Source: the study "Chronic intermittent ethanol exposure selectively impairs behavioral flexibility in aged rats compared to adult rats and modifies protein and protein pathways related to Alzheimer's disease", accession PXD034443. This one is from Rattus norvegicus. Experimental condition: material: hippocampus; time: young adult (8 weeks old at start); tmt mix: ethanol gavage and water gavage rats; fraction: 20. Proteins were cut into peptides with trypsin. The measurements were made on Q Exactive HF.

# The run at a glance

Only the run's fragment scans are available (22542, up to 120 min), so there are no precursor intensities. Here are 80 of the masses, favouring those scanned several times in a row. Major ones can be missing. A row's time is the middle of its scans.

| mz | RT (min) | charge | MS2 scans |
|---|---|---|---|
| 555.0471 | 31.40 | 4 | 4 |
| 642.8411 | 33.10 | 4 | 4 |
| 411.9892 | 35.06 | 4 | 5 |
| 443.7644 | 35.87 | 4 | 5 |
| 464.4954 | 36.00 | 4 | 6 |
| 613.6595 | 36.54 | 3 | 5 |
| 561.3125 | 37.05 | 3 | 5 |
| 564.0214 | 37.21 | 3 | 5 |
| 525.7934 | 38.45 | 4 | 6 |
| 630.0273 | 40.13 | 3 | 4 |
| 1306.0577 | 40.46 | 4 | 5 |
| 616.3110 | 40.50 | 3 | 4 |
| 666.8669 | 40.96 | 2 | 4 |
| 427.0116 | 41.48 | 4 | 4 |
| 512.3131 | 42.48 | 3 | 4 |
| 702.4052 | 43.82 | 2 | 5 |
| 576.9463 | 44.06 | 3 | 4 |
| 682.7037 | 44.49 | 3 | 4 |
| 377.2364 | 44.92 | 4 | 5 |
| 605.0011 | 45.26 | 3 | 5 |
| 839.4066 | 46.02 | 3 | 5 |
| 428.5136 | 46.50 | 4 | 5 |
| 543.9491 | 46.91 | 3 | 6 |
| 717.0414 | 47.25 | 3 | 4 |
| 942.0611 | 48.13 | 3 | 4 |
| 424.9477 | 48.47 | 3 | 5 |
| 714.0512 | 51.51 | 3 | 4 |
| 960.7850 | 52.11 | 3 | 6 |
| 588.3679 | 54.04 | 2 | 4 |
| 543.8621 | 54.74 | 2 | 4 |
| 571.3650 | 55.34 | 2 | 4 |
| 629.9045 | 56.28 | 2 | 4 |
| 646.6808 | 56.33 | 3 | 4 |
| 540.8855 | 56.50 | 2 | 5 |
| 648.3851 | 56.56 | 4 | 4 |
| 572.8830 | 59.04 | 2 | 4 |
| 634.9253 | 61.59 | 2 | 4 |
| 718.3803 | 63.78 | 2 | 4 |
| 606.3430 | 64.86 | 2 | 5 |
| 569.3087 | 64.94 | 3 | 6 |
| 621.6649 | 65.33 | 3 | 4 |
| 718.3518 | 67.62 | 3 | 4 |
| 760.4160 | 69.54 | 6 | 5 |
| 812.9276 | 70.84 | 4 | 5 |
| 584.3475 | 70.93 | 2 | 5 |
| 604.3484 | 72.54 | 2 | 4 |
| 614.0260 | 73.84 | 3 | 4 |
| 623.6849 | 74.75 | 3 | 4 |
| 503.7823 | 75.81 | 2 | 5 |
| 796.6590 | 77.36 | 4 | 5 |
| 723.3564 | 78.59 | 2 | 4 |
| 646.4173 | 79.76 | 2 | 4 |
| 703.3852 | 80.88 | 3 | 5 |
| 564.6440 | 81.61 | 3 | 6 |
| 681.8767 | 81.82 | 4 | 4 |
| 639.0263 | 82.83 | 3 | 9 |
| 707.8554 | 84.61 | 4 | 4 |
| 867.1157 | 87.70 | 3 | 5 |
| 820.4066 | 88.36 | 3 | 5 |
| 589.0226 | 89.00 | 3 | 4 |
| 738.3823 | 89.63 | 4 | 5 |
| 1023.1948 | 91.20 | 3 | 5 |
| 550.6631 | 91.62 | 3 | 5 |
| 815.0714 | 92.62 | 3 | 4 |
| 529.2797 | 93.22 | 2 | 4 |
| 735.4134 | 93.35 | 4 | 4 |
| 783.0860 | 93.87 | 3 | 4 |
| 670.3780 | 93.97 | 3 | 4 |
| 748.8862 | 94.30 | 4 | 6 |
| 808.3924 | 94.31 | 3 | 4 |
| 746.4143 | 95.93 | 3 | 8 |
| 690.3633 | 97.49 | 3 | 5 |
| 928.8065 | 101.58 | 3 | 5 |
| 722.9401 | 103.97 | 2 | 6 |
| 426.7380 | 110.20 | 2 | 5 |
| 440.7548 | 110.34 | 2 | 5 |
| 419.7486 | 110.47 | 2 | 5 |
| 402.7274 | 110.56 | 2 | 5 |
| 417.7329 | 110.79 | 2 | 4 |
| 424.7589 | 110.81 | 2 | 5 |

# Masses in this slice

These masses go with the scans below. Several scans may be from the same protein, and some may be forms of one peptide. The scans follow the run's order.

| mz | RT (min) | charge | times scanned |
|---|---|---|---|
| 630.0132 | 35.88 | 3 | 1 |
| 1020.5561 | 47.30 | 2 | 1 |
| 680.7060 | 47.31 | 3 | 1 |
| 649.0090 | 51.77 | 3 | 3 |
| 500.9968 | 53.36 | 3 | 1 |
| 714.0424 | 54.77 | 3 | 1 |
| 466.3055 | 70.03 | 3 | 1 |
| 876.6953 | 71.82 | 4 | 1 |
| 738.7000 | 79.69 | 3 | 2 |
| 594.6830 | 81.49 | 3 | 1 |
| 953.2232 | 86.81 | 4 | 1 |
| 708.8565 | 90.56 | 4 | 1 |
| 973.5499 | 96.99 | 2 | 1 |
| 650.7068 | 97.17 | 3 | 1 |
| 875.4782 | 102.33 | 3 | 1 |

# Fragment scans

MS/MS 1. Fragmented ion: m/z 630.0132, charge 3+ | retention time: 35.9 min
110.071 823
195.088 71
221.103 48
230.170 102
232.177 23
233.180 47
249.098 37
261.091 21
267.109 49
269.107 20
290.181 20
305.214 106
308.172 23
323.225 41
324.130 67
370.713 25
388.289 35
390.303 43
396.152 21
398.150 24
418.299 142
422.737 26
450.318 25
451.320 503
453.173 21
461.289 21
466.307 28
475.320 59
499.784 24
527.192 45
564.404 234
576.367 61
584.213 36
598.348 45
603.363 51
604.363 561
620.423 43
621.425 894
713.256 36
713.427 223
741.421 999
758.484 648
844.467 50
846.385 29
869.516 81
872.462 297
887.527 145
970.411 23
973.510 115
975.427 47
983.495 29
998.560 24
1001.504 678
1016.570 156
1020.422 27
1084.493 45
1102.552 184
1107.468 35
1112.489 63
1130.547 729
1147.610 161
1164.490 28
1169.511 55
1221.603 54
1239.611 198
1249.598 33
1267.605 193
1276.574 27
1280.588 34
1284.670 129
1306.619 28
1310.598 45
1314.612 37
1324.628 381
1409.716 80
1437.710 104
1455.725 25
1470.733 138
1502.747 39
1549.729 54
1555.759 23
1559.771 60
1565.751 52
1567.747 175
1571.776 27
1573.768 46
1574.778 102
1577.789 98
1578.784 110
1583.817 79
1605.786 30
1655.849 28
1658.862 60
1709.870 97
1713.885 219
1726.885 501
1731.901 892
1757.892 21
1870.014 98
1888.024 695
Annotated peaks: y1 (451.320) | y2 (564.404) | y3 (621.425) | y4 (758.484) | y5 (887.527) | y6 (1016.570) | y7 (1147.610) | y8 (1284.670) | y10 (1470.733) | b1 (418.299) | b2 (475.320) | b3 (604.363) | b4 (741.421) | b5 (872.462) | b6 (1001.504) | b7 (1130.547) | b8 (1267.605) | b9 (1324.628) | b10 (1437.710) | y5-H2O (869.516) | y6-H2O (998.560) | y6-H2O²⁺ (499.784) | b6-H2O (983.495) | b8-H2O (1249.598) | b9-H2O (1306.619) | a1 (390.303) | a3 (576.367) | a4 (713.427) | a5 (844.467) | a6 (973.510) | a7 (1102.552) | a8 (1239.611) | a10 (1409.716) | precursor (1888.024) | internal HG (195.088) | internal EH-H2O (249.098) | internal ME (261.091) | internal EH (267.109) | internal HM (269.107) | internal HGI (308.172) | internal GEH (324.130) | internal EEH (396.152) | internal EHM (398.150) | internal EEHG (453.173) | internal EHME (527.192) | imm. H (110.071) | whole tag (305.214)
Matches: {"(tmtpro)-IGEHMEEHGIK(tmtpro)": "99%"}

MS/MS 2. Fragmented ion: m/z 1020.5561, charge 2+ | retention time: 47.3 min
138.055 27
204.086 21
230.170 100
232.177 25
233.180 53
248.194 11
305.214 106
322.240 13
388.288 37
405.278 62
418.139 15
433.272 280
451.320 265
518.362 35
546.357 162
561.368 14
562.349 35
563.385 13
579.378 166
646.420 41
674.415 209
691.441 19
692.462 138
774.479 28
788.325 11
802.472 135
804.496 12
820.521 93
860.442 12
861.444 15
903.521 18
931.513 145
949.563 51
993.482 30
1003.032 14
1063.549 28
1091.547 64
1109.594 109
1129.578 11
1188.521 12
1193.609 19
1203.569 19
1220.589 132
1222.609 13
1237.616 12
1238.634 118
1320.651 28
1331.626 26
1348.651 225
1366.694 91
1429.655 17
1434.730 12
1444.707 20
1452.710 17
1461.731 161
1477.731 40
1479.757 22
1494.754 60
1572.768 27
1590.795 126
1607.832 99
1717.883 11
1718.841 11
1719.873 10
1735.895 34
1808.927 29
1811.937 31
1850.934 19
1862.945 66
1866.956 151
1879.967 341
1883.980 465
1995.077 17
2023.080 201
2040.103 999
Annotated peaks: y1 (451.320) | y2 (579.378) | y3 (692.462) | y4 (820.521) | y5 (949.563) | y6 (1109.594) | y7 (1238.634) | y8 (1366.694) | y9 (1494.754) | y10 (1607.832) | b1 (433.272) | b2 (546.357) | b3 (674.415) | b4 (802.472) | b5 (931.513) | b6 (1091.547) | b7 (1220.589) | b8 (1348.651) | b9 (1461.731) | y2-H2O (561.368) | y2-NH3 (562.349) | y9-NH3 (1477.731) | b7-NH3 (1203.569) | b8-NH3 (1331.626) | b9-NH3 (1444.707) | b10-NH3 (1572.768) | a1 (405.278) | a2 (518.362) | a3 (646.420) | a4 (774.479) | a5 (903.521) | a6 (1063.549) | a8 (1320.651) | precursor (2040.103) | internal QEC(cam) (418.139) | whole tag (305.214)
Matches: {"(tmtpro)-QLQQEC(cam)EQLQK(tmtpro)": "99%"}

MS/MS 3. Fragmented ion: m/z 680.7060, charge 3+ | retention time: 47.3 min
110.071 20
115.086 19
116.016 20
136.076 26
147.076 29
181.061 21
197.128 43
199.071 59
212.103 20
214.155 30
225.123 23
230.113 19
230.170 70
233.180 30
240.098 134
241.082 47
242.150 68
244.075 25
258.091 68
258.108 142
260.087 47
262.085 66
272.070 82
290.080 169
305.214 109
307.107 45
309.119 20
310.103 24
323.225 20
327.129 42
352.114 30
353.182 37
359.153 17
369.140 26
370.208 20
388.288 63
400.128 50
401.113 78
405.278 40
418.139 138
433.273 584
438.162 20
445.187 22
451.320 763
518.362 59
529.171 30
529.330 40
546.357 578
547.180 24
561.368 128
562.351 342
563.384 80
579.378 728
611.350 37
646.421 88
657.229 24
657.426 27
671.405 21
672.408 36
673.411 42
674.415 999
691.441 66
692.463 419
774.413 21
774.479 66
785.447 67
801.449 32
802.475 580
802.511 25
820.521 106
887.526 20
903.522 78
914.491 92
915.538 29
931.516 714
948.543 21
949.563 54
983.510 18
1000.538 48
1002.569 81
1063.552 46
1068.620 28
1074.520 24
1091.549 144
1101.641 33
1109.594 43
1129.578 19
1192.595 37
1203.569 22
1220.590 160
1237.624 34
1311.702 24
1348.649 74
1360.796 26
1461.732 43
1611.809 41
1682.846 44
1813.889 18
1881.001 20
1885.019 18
Same neutral mass as scan 2, at another charge and at about the same time. Shared peaks include that scan's b8, b9, y1, y2, y3, y4, y5 and y6.
Annotated peaks: y1 (451.320) | y2 (579.378) | y3 (692.463) | y4 (820.521) | y5 (949.563) | y6 (1109.594) | b1 (433.273) | b2 (546.357) | b3 (674.415) | b4 (802.475) | b5 (931.516) | b6 (1091.549) | b7 (1220.590) | b8 (1348.649) | b9 (1461.732) | y2-H2O (561.368) | y2-NH3 (562.351) | y4-H2O (802.511) | b2-NH3 (529.330) | b4-NH3 (785.447) | b5-NH3 (914.491) | b6-NH3 (1074.520) | b7-NH3 (1203.569) | a1 (405.278) | a2 (518.362) | a3 (646.421) | a4 (774.479) | a5 (903.522) | a6 (1063.552) | a7 (1192.595) | internal LQ-CO (214.155) | internal QE-CO (230.113) | internal QE-H2O (240.098) | internal LQ (242.150) | internal QE (258.108) | internal EC(cam)-CO (262.085) | internal EC(cam)-H2O (272.070) | internal EC(cam) (290.080) | internal LQQ (370.208) | internal QEC(cam)-H2O (400.128) | internal QEC(cam) (418.139) | internal QEC(cam)E (547.180) | whole tag (305.214)
Matches: {"(tmtpro)-QLQQEC(cam)EQLQK(tmtpro)": "99%"}

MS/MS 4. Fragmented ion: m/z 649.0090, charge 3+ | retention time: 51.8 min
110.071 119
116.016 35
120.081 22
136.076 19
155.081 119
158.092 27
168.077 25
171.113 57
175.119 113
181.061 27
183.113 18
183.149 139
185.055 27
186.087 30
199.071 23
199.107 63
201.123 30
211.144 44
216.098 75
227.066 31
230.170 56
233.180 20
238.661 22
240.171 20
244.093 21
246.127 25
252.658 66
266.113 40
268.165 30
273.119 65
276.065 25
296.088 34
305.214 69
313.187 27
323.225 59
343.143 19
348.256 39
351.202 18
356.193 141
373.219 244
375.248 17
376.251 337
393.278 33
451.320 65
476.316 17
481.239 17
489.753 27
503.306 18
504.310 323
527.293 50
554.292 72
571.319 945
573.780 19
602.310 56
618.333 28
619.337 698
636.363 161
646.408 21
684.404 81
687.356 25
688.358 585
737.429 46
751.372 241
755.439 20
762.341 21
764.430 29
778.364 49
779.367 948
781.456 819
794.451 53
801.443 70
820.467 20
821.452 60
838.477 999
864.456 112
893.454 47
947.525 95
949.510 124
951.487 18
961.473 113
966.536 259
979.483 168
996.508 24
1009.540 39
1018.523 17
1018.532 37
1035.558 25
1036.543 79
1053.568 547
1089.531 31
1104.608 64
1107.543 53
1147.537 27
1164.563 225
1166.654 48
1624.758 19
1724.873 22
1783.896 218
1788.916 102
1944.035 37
Annotated peaks: y1 (175.119) | y3 (373.219) | y5 (571.319) | y6 (684.404) | y7 (781.456) | y8 (838.477) | y9 (966.536) | y10 (1053.568) | y10²⁺ (527.293) | y11 (1166.654) | y13³⁺ (481.239) | b1 (376.251) | b2 (504.310) | b3 (619.337) | b4 (779.367) | b6 (979.483) | b7 (1107.543) | b8 (1164.563) | y1-NH3 (158.092) | y3-NH3 (356.193) | y5-NH3 (554.292) | y7-NH3 (764.430) | y8-H2O (820.467) | y8-NH3 (821.452) | y9-NH3 (949.510) | y10-H2O (1035.558) | y10-NH3 (1036.543) | b3-NH3 (602.310) | b4-NH3 (762.341) | b6-H2O (961.473) | b7-H2O (1089.531) | b8-NH3 (1147.537) | a1 (348.256) | a2 (476.316) | a4 (751.372) | a6 (951.487) | internal GP (155.081) | internal PT-CO (171.113) | internal IS-H2O (183.113) | internal PL-CO (183.149) | internal QG (186.087) | internal PT (199.107) | internal IS (201.123) | internal PL (211.144) | internal SQ (216.098) | internal QD (244.093) | internal GPL (268.165) | internal SQG (273.119) | internal DC(cam) (276.065) | whole tag (305.214)
Matches: {"(tmtpro)-AQDC(cam)ISQGPLPTPTR": "99%"}

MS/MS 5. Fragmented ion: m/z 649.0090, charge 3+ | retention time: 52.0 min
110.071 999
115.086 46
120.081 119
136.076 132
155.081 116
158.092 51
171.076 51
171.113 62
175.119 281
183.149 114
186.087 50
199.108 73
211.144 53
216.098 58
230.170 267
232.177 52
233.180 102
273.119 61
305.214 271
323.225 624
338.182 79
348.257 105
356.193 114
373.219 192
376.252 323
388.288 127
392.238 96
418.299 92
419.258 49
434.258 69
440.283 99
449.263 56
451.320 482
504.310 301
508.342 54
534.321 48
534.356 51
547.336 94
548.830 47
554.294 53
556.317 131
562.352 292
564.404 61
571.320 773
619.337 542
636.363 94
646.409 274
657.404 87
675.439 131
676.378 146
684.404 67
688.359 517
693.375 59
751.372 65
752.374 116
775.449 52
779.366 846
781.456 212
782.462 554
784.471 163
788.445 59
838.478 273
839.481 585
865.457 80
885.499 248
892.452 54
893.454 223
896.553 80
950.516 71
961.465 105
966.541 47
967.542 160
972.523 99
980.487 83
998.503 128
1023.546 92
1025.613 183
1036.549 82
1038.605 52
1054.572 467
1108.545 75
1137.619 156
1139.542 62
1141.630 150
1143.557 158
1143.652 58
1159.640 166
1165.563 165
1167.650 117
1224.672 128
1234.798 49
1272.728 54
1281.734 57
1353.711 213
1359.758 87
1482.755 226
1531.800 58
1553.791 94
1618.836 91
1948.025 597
The same precursor as scan 4 and at about the same time. Shared peaks include scan 4's b4, y1, y3, y5, y6, y7, y8 and y9.
Annotated peaks: y1 (175.119) | y3 (373.219) | y5 (571.320) | y6 (684.404) | y7 (781.456) | y8 (838.478) | y9 (966.541) | b1 (376.252) | b2 (504.310) | b3 (619.337) | b4 (779.366) | b5 (892.452) | y1-NH3 (158.092) | y3-NH3 (356.193) | y5-NH3 (554.294) | y10-NH3 (1036.549) | b6-H2O (961.465) | a1 (348.257) | a4 (751.372) | internal SQG (273.119) | whole tag (305.214)
Matches: {"(tmtpro)-AQDC(cam)ISQGPLPTPTR": "99%"}

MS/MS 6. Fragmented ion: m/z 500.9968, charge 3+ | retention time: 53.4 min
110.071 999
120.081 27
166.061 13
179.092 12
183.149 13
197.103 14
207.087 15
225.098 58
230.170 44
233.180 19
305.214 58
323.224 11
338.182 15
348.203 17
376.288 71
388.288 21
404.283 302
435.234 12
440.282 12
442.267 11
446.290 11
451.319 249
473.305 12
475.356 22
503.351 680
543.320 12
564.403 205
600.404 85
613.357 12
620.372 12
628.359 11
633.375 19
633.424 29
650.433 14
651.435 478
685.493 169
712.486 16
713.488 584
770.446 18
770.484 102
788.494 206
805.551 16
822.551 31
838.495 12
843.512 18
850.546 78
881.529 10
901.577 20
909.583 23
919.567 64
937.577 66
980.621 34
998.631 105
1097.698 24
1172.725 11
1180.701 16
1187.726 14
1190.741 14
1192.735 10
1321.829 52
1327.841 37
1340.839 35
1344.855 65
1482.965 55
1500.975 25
Annotated peaks: y1 (451.319) | y2 (564.403) | y3 (651.435) | y4 (788.494) | y5 (901.577) | y6 (998.631) | y7 (1097.698) | b1 (404.283) | b2 (503.351) | b3 (600.404) | b4 (713.488) | b5 (850.546) | b6 (937.577) | y3-H2O (633.424) | y4-H2O (770.484) | y6-H2O (980.621) | b6-H2O (919.567) | a1 (376.288) | a2 (475.356) | a4 (685.493) | a5 (822.551) | a6 (909.583) | precursor (1500.975) | internal HS-CO (197.103) | internal HS-H2O (207.087) | internal HS (225.098) | internal LHS (338.182) | internal PLH (348.203) | internal PLHS (435.234) | imm. H (110.071) | whole tag (305.214)
Matches: {"(tmtpro)-VVPLHSLK(tmtpro)": "99%"}

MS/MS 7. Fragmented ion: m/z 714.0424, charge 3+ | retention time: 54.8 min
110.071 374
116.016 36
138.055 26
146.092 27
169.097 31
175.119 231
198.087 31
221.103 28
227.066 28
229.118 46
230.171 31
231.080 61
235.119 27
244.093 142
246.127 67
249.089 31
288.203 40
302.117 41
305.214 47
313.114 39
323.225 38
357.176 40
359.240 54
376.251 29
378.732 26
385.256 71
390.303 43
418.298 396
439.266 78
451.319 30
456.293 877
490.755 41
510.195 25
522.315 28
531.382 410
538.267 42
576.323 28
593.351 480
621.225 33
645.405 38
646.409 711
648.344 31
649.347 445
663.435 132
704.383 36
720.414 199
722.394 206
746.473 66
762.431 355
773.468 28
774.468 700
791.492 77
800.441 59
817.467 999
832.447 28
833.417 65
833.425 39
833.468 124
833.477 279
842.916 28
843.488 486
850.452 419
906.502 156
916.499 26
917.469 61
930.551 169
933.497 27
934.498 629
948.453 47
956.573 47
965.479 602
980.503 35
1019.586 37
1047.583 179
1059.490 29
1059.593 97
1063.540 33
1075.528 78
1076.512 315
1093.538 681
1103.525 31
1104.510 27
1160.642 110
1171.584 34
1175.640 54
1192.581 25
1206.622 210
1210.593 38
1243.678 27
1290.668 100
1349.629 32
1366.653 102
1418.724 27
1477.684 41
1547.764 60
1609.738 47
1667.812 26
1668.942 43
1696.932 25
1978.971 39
Annotated peaks: y1 (175.119) | y2 (288.203) | y3 (359.240) | y4 (456.293) | y5 (593.351) | y6 (722.394) | y7 (850.452) | y8 (965.479) | y9 (1093.538) | y10 (1206.622) | y11 (1366.653) | y13 (1609.738) | b1 (418.298) | b2 (531.382) | b3 (646.409) | b4 (774.468) | b5 (934.498) | b6 (1047.583) | b7 (1175.640) | b8 (1290.668) | b9 (1418.724) | b10 (1547.764) | b11²⁺ (842.916) | y4-NH3 (439.266) | y5-NH3 (576.323) | y6-H2O (704.383) | y7-H2O (832.447) | y7-NH3 (833.425) | y8-NH3 (948.453) | y9-H2O (1075.528) | y9-NH3 (1076.512) | y9-H2O²⁺ (538.267) | y11-NH3 (1349.629) | y12-NH3 (1477.684) | b5-NH3 (917.469) | b11-NH3 (1667.812) | a1 (390.303) | a4 (746.473) | a5 (906.502) | a6 (1019.586) | internal PA (169.097) | internal LD (229.118) | internal HP (235.119) | internal DQ (244.093) | internal LDQ (357.176) | internal DQEH (510.195) | imm. H (110.071) | whole tag (305.214)
Matches: {"(tmtpro)-LLDQC(cam)IQDQEHPAIR": "99%"}
Another precursor seems to contribute: (tmtpro)-AASDIAM(ox)TELPPTHPIR [z=3] - y3 (385.256) | y4 (522.315) | b4 (649.347) | y6 (720.414) | b5 (762.431) | y7 (817.467) | b6 (833.468) | y8 (930.551) | b7 (980.503) | y9 (1059.593) | y10 (1160.642) | b9 (1210.593)

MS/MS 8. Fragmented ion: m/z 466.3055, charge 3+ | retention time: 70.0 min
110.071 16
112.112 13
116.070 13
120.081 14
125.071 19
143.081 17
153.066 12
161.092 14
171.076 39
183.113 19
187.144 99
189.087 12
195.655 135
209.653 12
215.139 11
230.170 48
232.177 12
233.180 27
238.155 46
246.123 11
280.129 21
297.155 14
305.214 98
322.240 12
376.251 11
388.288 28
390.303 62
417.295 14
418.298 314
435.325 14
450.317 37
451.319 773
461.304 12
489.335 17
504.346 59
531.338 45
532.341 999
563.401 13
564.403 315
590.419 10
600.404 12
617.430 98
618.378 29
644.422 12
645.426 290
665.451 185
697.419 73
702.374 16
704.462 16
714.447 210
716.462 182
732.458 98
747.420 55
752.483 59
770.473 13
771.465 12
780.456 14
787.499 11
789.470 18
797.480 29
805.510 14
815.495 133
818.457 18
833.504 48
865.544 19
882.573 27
Annotated peaks: y1 (451.319) | y2 (564.403) | y3 (665.451) | y4 (752.483) | b1 (418.298) | b2 (532.341) | b3 (645.426) | b4 (732.458) | b5 (833.504) | b4-H2O (714.447) | b5-H2O (815.495) | a1 (390.303) | a2 (504.346) | a3 (617.430) | a4 (704.462) | a5 (805.510) | internal ST-CO (161.092) | internal ST-H2O (171.076) | internal TL-CO (187.144) | internal ST (189.087) | internal TL (215.139) | whole tag (305.214)
Matches: {"(tmtpro)-INLSTLK(tmtpro)": "99%"}

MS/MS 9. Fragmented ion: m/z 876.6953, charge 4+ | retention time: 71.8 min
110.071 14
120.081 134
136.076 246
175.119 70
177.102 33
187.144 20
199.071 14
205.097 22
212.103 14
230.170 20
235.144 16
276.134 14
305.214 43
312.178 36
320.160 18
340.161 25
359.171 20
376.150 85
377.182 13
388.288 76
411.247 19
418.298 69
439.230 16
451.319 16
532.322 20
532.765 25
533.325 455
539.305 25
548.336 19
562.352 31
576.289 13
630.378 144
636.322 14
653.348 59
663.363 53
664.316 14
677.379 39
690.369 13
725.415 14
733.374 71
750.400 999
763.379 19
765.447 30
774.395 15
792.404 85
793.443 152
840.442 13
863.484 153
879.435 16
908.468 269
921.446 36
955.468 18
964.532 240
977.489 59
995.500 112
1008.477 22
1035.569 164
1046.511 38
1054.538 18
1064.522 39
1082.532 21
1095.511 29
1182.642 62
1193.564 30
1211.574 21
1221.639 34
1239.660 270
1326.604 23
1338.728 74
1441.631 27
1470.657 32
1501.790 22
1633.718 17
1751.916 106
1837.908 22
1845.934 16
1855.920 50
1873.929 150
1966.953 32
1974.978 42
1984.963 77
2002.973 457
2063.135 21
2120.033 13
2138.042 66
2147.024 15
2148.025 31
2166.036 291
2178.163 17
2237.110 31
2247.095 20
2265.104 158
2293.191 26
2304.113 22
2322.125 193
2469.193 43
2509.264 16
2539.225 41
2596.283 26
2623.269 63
Annotated peaks: y1 (175.119) | y2 (312.178) | y3 (411.247) | y4 (539.305) | y5 (653.348) | y6 (750.400) | y7 (863.484) | y8 (964.532) | y9 (1035.569) | y10 (1182.642) | y11 (1239.660) | y12 (1338.728) | y13 (1501.790) | y15 (2063.135) | y16 (2178.163) | y17 (2293.191) | y19 (2509.264) | y20 (2596.283) | b1 (418.298) | b2 (533.325) | b3 (630.378) | b4 (793.443) | b5 (908.468) | b6 (995.500) | b7 (1082.532) | b8 (1211.574) | b9 (1326.604) | b10 (1441.631) | b11 (1873.929) | b12 (2002.973) | b13 (2166.036) | b14 (2265.104) | b15 (2322.125) | b16 (2469.193) | y5-NH3 (636.322) | y6-NH3 (733.374) | y11-H2O (1221.639) | b6-H2O (977.489) | b7-H2O (1064.522) | b8-H2O (1193.564) | b11-H2O (1855.920) | b12-H2O (1984.963) | b13-H2O (2148.025) | b14-H2O (2247.095) | b15-H2O (2304.113) | b18-H2O (2623.269) | a4 (765.447) | a7 (1054.538) | a11 (1845.934) | a12 (1974.978) | a13 (2138.042) | a14 (2237.110) | internal GF-CO (177.102) | internal GF (205.097) | internal PN (212.103) | internal GFA (276.134) | internal YVG (320.160) | internal PNQ (340.161) | internal DPY (376.150) | internal GFAT (377.182) | internal PNQV (439.230) | internal DK(tmtpro) (548.336) | internal K(tmtpro)E (562.352) | internal PNQVH (576.289) | internal DDK(tmtpro) (663.363) | internal DK(tmtpro)E (677.379) | internal K(tmtpro)EY (725.415) | internal EDDK(tmtpro) (792.404) | internal DK(tmtpro)EY (840.442) | imm. H (110.071) | imm. F (120.081) | imm. Y (136.076) | whole tag (305.214)
Matches: {"(tmtpro)-LDPYDSSEDDK(tmtpro)EYVGFATLPNQVHR": "99%"}

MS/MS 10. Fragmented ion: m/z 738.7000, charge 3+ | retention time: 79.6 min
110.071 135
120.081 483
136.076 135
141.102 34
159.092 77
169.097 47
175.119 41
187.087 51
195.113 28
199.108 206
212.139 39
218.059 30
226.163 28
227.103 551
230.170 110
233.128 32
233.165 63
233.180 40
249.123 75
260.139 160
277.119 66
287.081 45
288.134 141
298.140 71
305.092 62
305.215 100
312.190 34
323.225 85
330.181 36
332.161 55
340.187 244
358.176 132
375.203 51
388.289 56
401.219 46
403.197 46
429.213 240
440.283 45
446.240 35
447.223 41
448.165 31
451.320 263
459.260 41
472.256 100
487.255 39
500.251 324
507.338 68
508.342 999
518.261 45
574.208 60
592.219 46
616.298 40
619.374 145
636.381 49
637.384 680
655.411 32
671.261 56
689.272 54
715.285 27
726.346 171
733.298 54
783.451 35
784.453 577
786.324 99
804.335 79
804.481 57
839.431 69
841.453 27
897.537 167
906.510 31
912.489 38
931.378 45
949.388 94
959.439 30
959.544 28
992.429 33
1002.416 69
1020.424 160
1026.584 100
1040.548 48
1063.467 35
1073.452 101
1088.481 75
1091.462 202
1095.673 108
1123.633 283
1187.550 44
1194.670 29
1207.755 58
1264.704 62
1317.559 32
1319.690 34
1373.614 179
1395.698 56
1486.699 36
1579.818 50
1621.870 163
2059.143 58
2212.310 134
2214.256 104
Annotated peaks: y1 (451.320) | y1²⁺ (226.163) | y2 (508.342) | y3 (637.384) | y4 (784.453) | y5 (897.537) | y6 (1026.584) | y7 (1123.633) | y8 (1194.670) | b2 (288.134) | b3 (448.165) | b5 (592.219) | b6 (689.272) | b7 (786.324) | b8 (949.388) | b9 (1020.424) | b10 (1091.462) | b12 (1317.559) | y3-H2O (619.374) | b5-H2O (574.208) | b6-H2O (671.261) | b8-H2O (931.378) | b9-H2O (1002.416) | b10-H2O (1073.452) | a2 (260.139) | a9 (992.429) | a10 (1063.467) | internal AP-CO (141.102) | internal AP (169.097) | internal PP (195.113) | internal PE-CO (199.108) | internal C(cam)G (218.059) | internal PE (227.103) | internal FE-CO (249.123) | internal FE (277.119) | internal C(cam)GS-H2O (287.081) | internal APE (298.140) | internal C(cam)GS (305.092) | internal PYA (332.161) | internal PEL (340.187) | internal PPY (358.176) | internal PYAA (403.197) | internal PPYA (429.213) | internal LFEG (447.223) | internal PELF (487.255) | internal PPYAA (500.251) | internal PELFE (616.298) | imm. F (120.081) | imm. Y (136.076) | imm. W (159.092) | whole tag (305.215)
Matches: {"TWC(cam)GSPPYAAPELFEGK(tmtpro)": "99%"}

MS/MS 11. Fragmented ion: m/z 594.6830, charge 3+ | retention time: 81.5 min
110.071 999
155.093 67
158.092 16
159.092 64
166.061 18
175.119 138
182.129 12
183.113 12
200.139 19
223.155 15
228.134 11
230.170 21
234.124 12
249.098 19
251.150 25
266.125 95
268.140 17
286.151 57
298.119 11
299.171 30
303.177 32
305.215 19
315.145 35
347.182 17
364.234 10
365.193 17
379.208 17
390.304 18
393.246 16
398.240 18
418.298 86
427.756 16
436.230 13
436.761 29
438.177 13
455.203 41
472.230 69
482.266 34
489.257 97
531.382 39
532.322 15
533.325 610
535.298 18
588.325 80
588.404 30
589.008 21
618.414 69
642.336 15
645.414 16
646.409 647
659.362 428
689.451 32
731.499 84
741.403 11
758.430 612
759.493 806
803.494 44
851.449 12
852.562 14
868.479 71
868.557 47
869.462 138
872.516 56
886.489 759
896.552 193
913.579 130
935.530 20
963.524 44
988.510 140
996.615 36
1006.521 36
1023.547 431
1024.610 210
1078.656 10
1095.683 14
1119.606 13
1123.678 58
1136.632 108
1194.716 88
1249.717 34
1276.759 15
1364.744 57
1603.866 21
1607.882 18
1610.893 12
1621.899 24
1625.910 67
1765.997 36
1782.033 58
Annotated peaks: y1 (175.119) | y2 (303.177) | y3 (489.257) | y4 (588.325) | y5 (659.362) | y6 (758.430) | y7 (886.489) | y8 (1023.547) | y9 (1136.632) | y10 (1249.717) | y11 (1364.744) | b1 (418.298) | b2 (533.325) | b3 (646.409) | b4 (759.493) | b5 (896.552) | b6 (1024.610) | b7 (1123.678) | b8 (1194.716) | y1-NH3 (158.092) | y2-NH3 (286.151) | y3-NH3 (472.230) | y5-NH3 (642.336) | y6-NH3 (741.403) | y7-NH3 (869.462) | y8-NH3 (1006.521) | y9-NH3 (1119.606) | b9-NH3 (1276.759) | a1 (390.304) | a3 (618.414) | a4 (731.499) | a5 (868.557) | a6 (996.615) | a7 (1095.683) | precursor-NH3³⁺ (589.008) | precursor (1782.033) | internal QV-CO (200.139) | internal LH-CO (223.155) | internal QV (228.134) | internal LH (251.150) | internal HQ (266.125) | internal QVA (299.171) | internal WQ (315.145) | internal ILH (364.234) | internal HQV (365.193) | internal LHQ (379.208) | internal QVAV (398.240) | internal HQVA (436.230) | imm. H (110.071) | imm. W (159.092) | whole tag (305.215)
Matches: {"(tmtpro)-LDILHQVAVWQR": "99%"}

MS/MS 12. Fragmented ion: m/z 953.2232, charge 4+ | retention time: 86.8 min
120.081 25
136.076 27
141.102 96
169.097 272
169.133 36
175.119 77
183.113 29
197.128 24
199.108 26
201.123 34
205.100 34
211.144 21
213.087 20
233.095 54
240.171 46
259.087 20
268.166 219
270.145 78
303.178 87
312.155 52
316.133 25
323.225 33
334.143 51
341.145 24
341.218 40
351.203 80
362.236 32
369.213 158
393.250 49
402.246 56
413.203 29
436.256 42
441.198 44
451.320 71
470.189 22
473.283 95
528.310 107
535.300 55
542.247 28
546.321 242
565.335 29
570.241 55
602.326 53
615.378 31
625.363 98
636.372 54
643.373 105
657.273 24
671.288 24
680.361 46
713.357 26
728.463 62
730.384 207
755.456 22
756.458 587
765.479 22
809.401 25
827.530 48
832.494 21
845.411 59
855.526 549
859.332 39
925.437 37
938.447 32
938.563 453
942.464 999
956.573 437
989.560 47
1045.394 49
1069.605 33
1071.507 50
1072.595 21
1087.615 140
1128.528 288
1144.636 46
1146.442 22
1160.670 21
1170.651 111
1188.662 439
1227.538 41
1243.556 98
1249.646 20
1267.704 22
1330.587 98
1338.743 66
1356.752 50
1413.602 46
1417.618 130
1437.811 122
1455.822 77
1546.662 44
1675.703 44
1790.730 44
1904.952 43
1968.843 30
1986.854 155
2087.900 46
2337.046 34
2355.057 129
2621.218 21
Annotated peaks: y1 (175.119) | y2 (303.178) | y3 (402.246) | y4 (473.283) | y5 (602.326) | y6 (730.384) | y7 (845.411) | y8 (942.464) | y9 (1071.507) | y10 (1128.528) | y11 (1243.556) | y12 (1330.587) | y13 (1417.618) | y14 (1546.662) | y15 (1675.703) | y16 (1790.730) | y18 (1986.854) | y19 (2087.900) | y22 (2355.057) | b1 (362.236) | b3 (546.321) | b4 (643.373) | b5 (756.458) | b6 (855.526) | b7 (956.573) | b8 (1087.615) | b9 (1188.662) | b11 (1356.752) | b12 (1455.822) | y6-NH3 (713.357) | y8-NH3 (925.437) | y18-H2O (1968.843) | y22-H2O (2337.046) | b3-H2O (528.310) | b4-H2O (625.363) | b7-H2O (938.563) | b8-H2O (1069.605) | b9-H2O (1170.651) | b10-H2O (1267.704) | b11-H2O (1338.743) | b12-H2O (1437.811) | a4 (615.378) | a5 (728.463) | a6 (827.530) | a9 (1160.670) | internal PA-CO (141.102) | internal PA (169.097) | internal VP-CO (169.133) | internal VT-H2O (183.113) | internal VP (197.128) | internal TP (199.108) | internal VT (201.123) | internal TM-CO (205.100) | internal PL (211.144) | internal PD (213.087) | internal TM (233.095) | internal PAV (268.166) | internal TPA (270.145) | internal PVD (312.155) | internal TMT-H2O (316.133) | internal TMT (334.143) | internal PDQ (341.145) | internal TPAV (369.213) | internal TPVD (413.203) | internal PAVPA (436.256) | internal PVDE (441.198) | internal EPDQ (470.189) | internal PAVTPV (565.335) | internal PVDEE (570.241) | internal PVDEES (657.273)
Matches: {"(tmtpro)-GPSPLVTMTPAVPAVTPVDEESSDGEPDQEAVQR": "99%"}

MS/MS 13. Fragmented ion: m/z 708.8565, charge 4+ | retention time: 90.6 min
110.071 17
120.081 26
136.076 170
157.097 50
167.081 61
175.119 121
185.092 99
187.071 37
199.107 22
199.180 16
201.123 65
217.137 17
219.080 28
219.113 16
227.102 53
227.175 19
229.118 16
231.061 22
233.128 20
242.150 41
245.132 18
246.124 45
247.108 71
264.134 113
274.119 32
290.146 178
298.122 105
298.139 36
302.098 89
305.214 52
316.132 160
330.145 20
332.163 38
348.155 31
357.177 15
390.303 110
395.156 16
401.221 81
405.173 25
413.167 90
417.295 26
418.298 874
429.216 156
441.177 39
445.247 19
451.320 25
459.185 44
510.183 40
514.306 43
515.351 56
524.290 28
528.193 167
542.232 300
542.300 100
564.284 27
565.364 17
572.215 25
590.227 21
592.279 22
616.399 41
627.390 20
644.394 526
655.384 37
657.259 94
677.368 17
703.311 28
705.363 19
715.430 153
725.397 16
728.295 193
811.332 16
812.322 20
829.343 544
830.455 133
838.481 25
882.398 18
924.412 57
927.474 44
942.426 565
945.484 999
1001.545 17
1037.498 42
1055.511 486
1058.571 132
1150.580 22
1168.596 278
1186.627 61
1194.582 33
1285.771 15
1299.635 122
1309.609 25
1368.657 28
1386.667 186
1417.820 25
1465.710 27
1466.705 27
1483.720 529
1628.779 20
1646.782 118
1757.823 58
Annotated peaks: y1 (175.119) | y2 (290.146) | y3 (405.173) | y4 (542.232) | y5 (657.259) | y6 (728.295) | y7 (829.343) | y8 (942.426) | y9 (1055.511) | y10 (1168.596) | y11 (1299.635) | y12 (1386.667) | y13 (1483.720) | y14 (1646.782) | y15³⁺ (592.279) | b1 (418.298) | b2 (515.351) | b3 (644.394) | b4 (715.430) | b5 (830.455) | b6 (945.484) | b7 (1058.571) | b8 (1186.627) | y7-H2O (811.332) | y7-NH3 (812.322) | y8-H2O (924.412) | y9-H2O (1037.498) | y10-H2O (1150.580) | y12-H2O (1368.657) | y13-H2O (1465.710) | y13-NH3 (1466.705) | y14-H2O (1628.779) | y15-NH3 (1757.823) | b6-H2O (927.474) | a1 (390.303) | a3 (616.399) | internal PS-CO (157.097) | internal PS-H2O (167.081) | internal PS (185.092) | internal AD (187.071) | internal PE-CO (199.107) | internal LL-CO (199.180) | internal DI-CO (201.123) | internal ML-CO (217.137) | internal SM (219.080) | internal PE (227.102) | internal LL (227.175) | internal DI (229.118) | internal DD (231.061) | internal IQ (242.150) | internal ML (245.132) | internal PSM-H2O (298.122) | internal PEA (298.139) | internal ADD (302.098) | internal PSM (316.132) | internal YPS-H2O (330.145) | internal SML (332.163) | internal YPS (348.155) | internal DIQ (357.177) | internal PEAD (413.167) | internal PSML (429.216) | internal SMLL (445.247) | internal PEADD (528.193) | internal PSMLL (542.300) | internal PSMLLL (655.384) | imm. H (110.071) | imm. Y (136.076) | whole tag (305.214)
Matches: {"(tmtpro)-LPEADDIQYPSMLLLTADHDDR": "99%"}

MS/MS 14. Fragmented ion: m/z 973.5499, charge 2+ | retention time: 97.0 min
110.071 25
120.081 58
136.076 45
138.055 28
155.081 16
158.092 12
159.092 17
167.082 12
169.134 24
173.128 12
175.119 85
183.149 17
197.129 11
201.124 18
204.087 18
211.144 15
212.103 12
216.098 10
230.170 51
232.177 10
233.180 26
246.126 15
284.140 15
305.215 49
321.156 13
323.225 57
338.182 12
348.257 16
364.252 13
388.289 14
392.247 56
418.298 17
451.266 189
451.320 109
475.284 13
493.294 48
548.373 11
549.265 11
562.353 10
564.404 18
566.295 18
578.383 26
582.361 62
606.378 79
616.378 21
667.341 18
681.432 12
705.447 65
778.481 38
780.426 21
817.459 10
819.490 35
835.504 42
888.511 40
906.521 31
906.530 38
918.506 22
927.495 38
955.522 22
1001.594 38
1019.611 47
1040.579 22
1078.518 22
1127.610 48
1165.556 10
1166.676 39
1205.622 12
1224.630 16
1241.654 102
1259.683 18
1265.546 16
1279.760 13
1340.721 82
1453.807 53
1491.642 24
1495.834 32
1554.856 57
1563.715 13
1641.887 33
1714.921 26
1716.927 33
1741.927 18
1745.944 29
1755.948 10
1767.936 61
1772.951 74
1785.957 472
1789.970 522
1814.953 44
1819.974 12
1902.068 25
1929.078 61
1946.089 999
Annotated peaks: y1 (175.119) | y2 (338.182) | y3 (451.266) | y4 (566.295) | y5 (667.341) | y6 (780.426) | y7 (927.495) | y8 (1040.579) | y9 (1127.610) | y10 (1241.654) | y11 (1340.721) | y12 (1453.807) | y13 (1554.856) | b1 (392.247) | b2 (493.294) | b3 (606.378) | b4 (705.447) | b5 (819.490) | b6 (906.521) | b7 (1019.611) | b8 (1166.676) | b9 (1279.760) | b11 (1495.834) | y1-NH3 (158.092) | y2-NH3 (321.156) | y4-NH3 (549.265) | y10-NH3 (1224.630) | b2-H2O (475.284) | b6-H2O (888.511) | b7-H2O (1001.594) | a1 (364.252) | a3 (578.383) | precursor (1946.089) | imm. F (120.081) | imm. Y (136.076) | whole tag (305.215)
Matches: {"(tmtpro)-STLVNSLFLTDLYR": "99%"}

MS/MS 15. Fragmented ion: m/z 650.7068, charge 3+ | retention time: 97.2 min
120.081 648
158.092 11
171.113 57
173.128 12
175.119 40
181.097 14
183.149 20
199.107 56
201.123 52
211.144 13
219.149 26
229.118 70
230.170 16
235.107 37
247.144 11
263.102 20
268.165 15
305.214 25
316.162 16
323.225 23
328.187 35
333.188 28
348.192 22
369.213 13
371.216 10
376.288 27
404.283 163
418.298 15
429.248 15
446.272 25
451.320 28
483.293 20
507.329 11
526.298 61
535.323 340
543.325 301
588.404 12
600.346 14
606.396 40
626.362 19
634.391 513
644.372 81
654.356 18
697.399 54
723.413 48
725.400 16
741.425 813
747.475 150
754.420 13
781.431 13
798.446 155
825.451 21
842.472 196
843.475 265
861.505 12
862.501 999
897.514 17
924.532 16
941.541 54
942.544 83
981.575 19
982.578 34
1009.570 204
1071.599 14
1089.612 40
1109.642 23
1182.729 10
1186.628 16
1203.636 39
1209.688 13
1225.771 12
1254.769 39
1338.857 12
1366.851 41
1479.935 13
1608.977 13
Annotated peaks: y1 (175.119) | y3 (333.188) | y4 (446.272) | y5 (543.325) | y6 (644.372) | y7 (741.425) | y7²⁺ (371.216) | y8 (842.472) | y9 (941.541) | y11 (1203.636) | b1 (404.283) | b2 (535.323) | b3 (634.391) | b4 (747.475) | b5 (862.501) | b6 (1009.570) | b8 (1209.688) | y1-NH3 (158.092) | y3-NH3 (316.162) | y4-NH3 (429.248) | y5-NH3 (526.298) | y6-H2O (626.362) | y7-H2O (723.413) | y8-NH3 (825.451) | a1 (376.288) | a2 (507.329) | a3 (606.396) | a6 (981.575) | internal LG (171.113) | internal VT-CO (173.128) | internal TP-H2O (181.097) | internal PL-CO (183.149) | internal TP (199.107) | internal VT (201.123) | internal PL (211.144) | internal FV-CO (219.149) | internal LD (229.118) | internal DF-CO (235.107) | internal FV (247.144) | internal DF (263.102) | internal PLG (268.165) | internal VLD (328.187) | internal FVT (348.192) | internal TPLG (369.213) | imm. F (120.081) | whole tag (305.214)
Matches: {"(tmtpro)-VMVLDFVTPTPLGTR": "99%"}

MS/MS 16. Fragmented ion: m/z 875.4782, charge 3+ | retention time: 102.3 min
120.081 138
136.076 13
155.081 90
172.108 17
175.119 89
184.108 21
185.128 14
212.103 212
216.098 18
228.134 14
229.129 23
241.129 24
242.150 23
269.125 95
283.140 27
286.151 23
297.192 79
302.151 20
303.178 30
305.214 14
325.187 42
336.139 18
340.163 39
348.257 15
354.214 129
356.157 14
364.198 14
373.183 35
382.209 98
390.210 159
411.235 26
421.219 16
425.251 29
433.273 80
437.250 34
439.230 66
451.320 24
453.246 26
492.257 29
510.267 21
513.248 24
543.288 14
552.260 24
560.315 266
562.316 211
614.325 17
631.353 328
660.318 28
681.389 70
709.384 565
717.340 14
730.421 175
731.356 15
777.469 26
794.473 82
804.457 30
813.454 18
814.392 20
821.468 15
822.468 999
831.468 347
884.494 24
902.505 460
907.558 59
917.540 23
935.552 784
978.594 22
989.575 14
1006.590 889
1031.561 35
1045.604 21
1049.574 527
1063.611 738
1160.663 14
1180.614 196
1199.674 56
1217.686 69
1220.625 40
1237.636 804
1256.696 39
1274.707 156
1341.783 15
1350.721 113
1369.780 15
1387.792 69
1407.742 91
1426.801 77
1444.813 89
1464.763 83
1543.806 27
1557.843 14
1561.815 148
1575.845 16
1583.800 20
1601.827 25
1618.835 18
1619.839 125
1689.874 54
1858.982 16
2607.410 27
Annotated peaks: y1 (175.119) | y2 (303.178) | y3 (390.210) | y5 (560.315) | y6 (631.353) | y7 (730.421) | y8 (831.468) | y9 (902.505) | y10 (1049.574) | y11 (1180.614) | y12 (1237.636) | y13 (1350.721) | y14 (1407.742) | y15 (1464.763) | y16 (1561.815) | y17 (1618.835) | y18 (1689.874) | b1 (433.273) | b2 (562.316) | b3 (709.384) | b4 (822.468) | b5 (935.552) | b6 (1006.590) | b7 (1063.611) | b8 (1160.663) | b9 (1217.686) | b10 (1274.707) | b11 (1387.792) | b12 (1444.813) | b13 (1575.845) | y2-NH3 (286.151) | y3-NH3 (373.183) | y5-NH3 (543.288) | y6-NH3 (614.325) | y8-H2O (813.454) | y9-H2O (884.494) | y10-H2O (1031.561) | y16-H2O (1543.806) | b4-H2O (804.457) | b5-H2O (917.540) | b7-H2O (1045.604) | b9-H2O (1199.674) | b10-H2O (1256.696) | b11-H2O (1369.780) | b12-H2O (1426.801) | b13-H2O (1557.843) | a3 (681.389) | a4 (794.473) | a5 (907.558) | a6 (978.594) | internal GP (155.081) | internal LA (185.128) | internal GPG (212.103) | internal SQ (216.098) | internal GGL (228.134) | internal LAG (242.150) | internal GPGG (269.125) | internal AGPG (283.140) | internal LGM (302.151) | internal PGGL (325.187) | internal GMF (336.139) | internal PGGLG (382.209) | internal PGGLGM (513.248) | imm. F (120.081) | whole tag (305.214)
Matches: {"(tmtpro)-QEFLLAGPGGLGMFATVAGISQR": "99%"}

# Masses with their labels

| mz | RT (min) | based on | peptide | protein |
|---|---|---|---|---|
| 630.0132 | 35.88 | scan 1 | (tmtpro)-IGEHMEEHGIK(tmtpro) | Txnrd1 |
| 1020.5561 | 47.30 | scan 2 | (tmtpro)-QLQQEC(cam)EQLQK(tmtpro) | Sik3 |
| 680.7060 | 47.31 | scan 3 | (tmtpro)-QLQQEC(cam)EQLQK(tmtpro) | Sik3 |
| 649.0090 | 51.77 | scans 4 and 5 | (tmtpro)-AQDC(cam)ISQGPLPTPTR | Sik3 |
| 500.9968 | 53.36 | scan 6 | (tmtpro)-VVPLHSLK(tmtpro) | Prep |
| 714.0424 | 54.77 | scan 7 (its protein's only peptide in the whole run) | (tmtpro)-LLDQC(cam)IQDQEHPAIR | Ranbp6 (rests on one peptide) |
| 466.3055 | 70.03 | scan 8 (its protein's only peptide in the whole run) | (tmtpro)-INLSTLK(tmtpro) | Bltp3b (rests on one peptide) |
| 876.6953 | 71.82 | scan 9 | (tmtpro)-LDPYDSSEDDK(tmtpro)EYVGFATLPNQVHR | Septin4 |
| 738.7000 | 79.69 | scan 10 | TWC(cam)GSPPYAAPELFEGK(tmtpro) | Sik3 |
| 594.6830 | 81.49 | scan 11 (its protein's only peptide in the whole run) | (tmtpro)-LDILHQVAVWQR | Mrpl4 (rests on one peptide) |
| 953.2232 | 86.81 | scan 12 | (tmtpro)-GPSPLVTMTPAVPAVTPVDEESSDGEPDQEAVQR | Sik3 |
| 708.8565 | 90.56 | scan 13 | (tmtpro)-LPEADDIQYPSMLLLTADHDDR | Prep |
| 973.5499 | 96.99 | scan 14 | (tmtpro)-STLVNSLFLTDLYR | Septin4 |
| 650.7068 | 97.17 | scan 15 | (tmtpro)-VMVLDFVTPTPLGTR | Txnrd1 |
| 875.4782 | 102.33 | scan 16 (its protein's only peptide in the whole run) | (tmtpro)-QEFLLAGPGGLGMFATVAGISQR | Tgfbrap1 (rests on one peptide) |

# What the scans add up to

- Scans 1 and 15: 2 peptides of Thioredoxin reductase 1, cytoplasmic (Txnrd1, O89049). These scans cover residues 38-52 and 236-246 of its 499 residues.
- Scans 2, 3, 4, 5, 10 and 12: 4 peptides of Serine/threonine-protein kinase SIK3 (Sik3, M0RD40). These scans cover residues 221-237, 570-603, 698-708 and 1117-1131 of its 1369 residues.
- Scans 6 and 13: 2 peptides of Prolyl endopeptidase (Prep, O70196). These scans cover residues 622-651 of its 710 residues.
- Scans 9 and 14: 2 peptides of Septin-4 (Septin4, A0A096MJN4). These scans cover residues 93-117 and 139-152 of its 459 residues.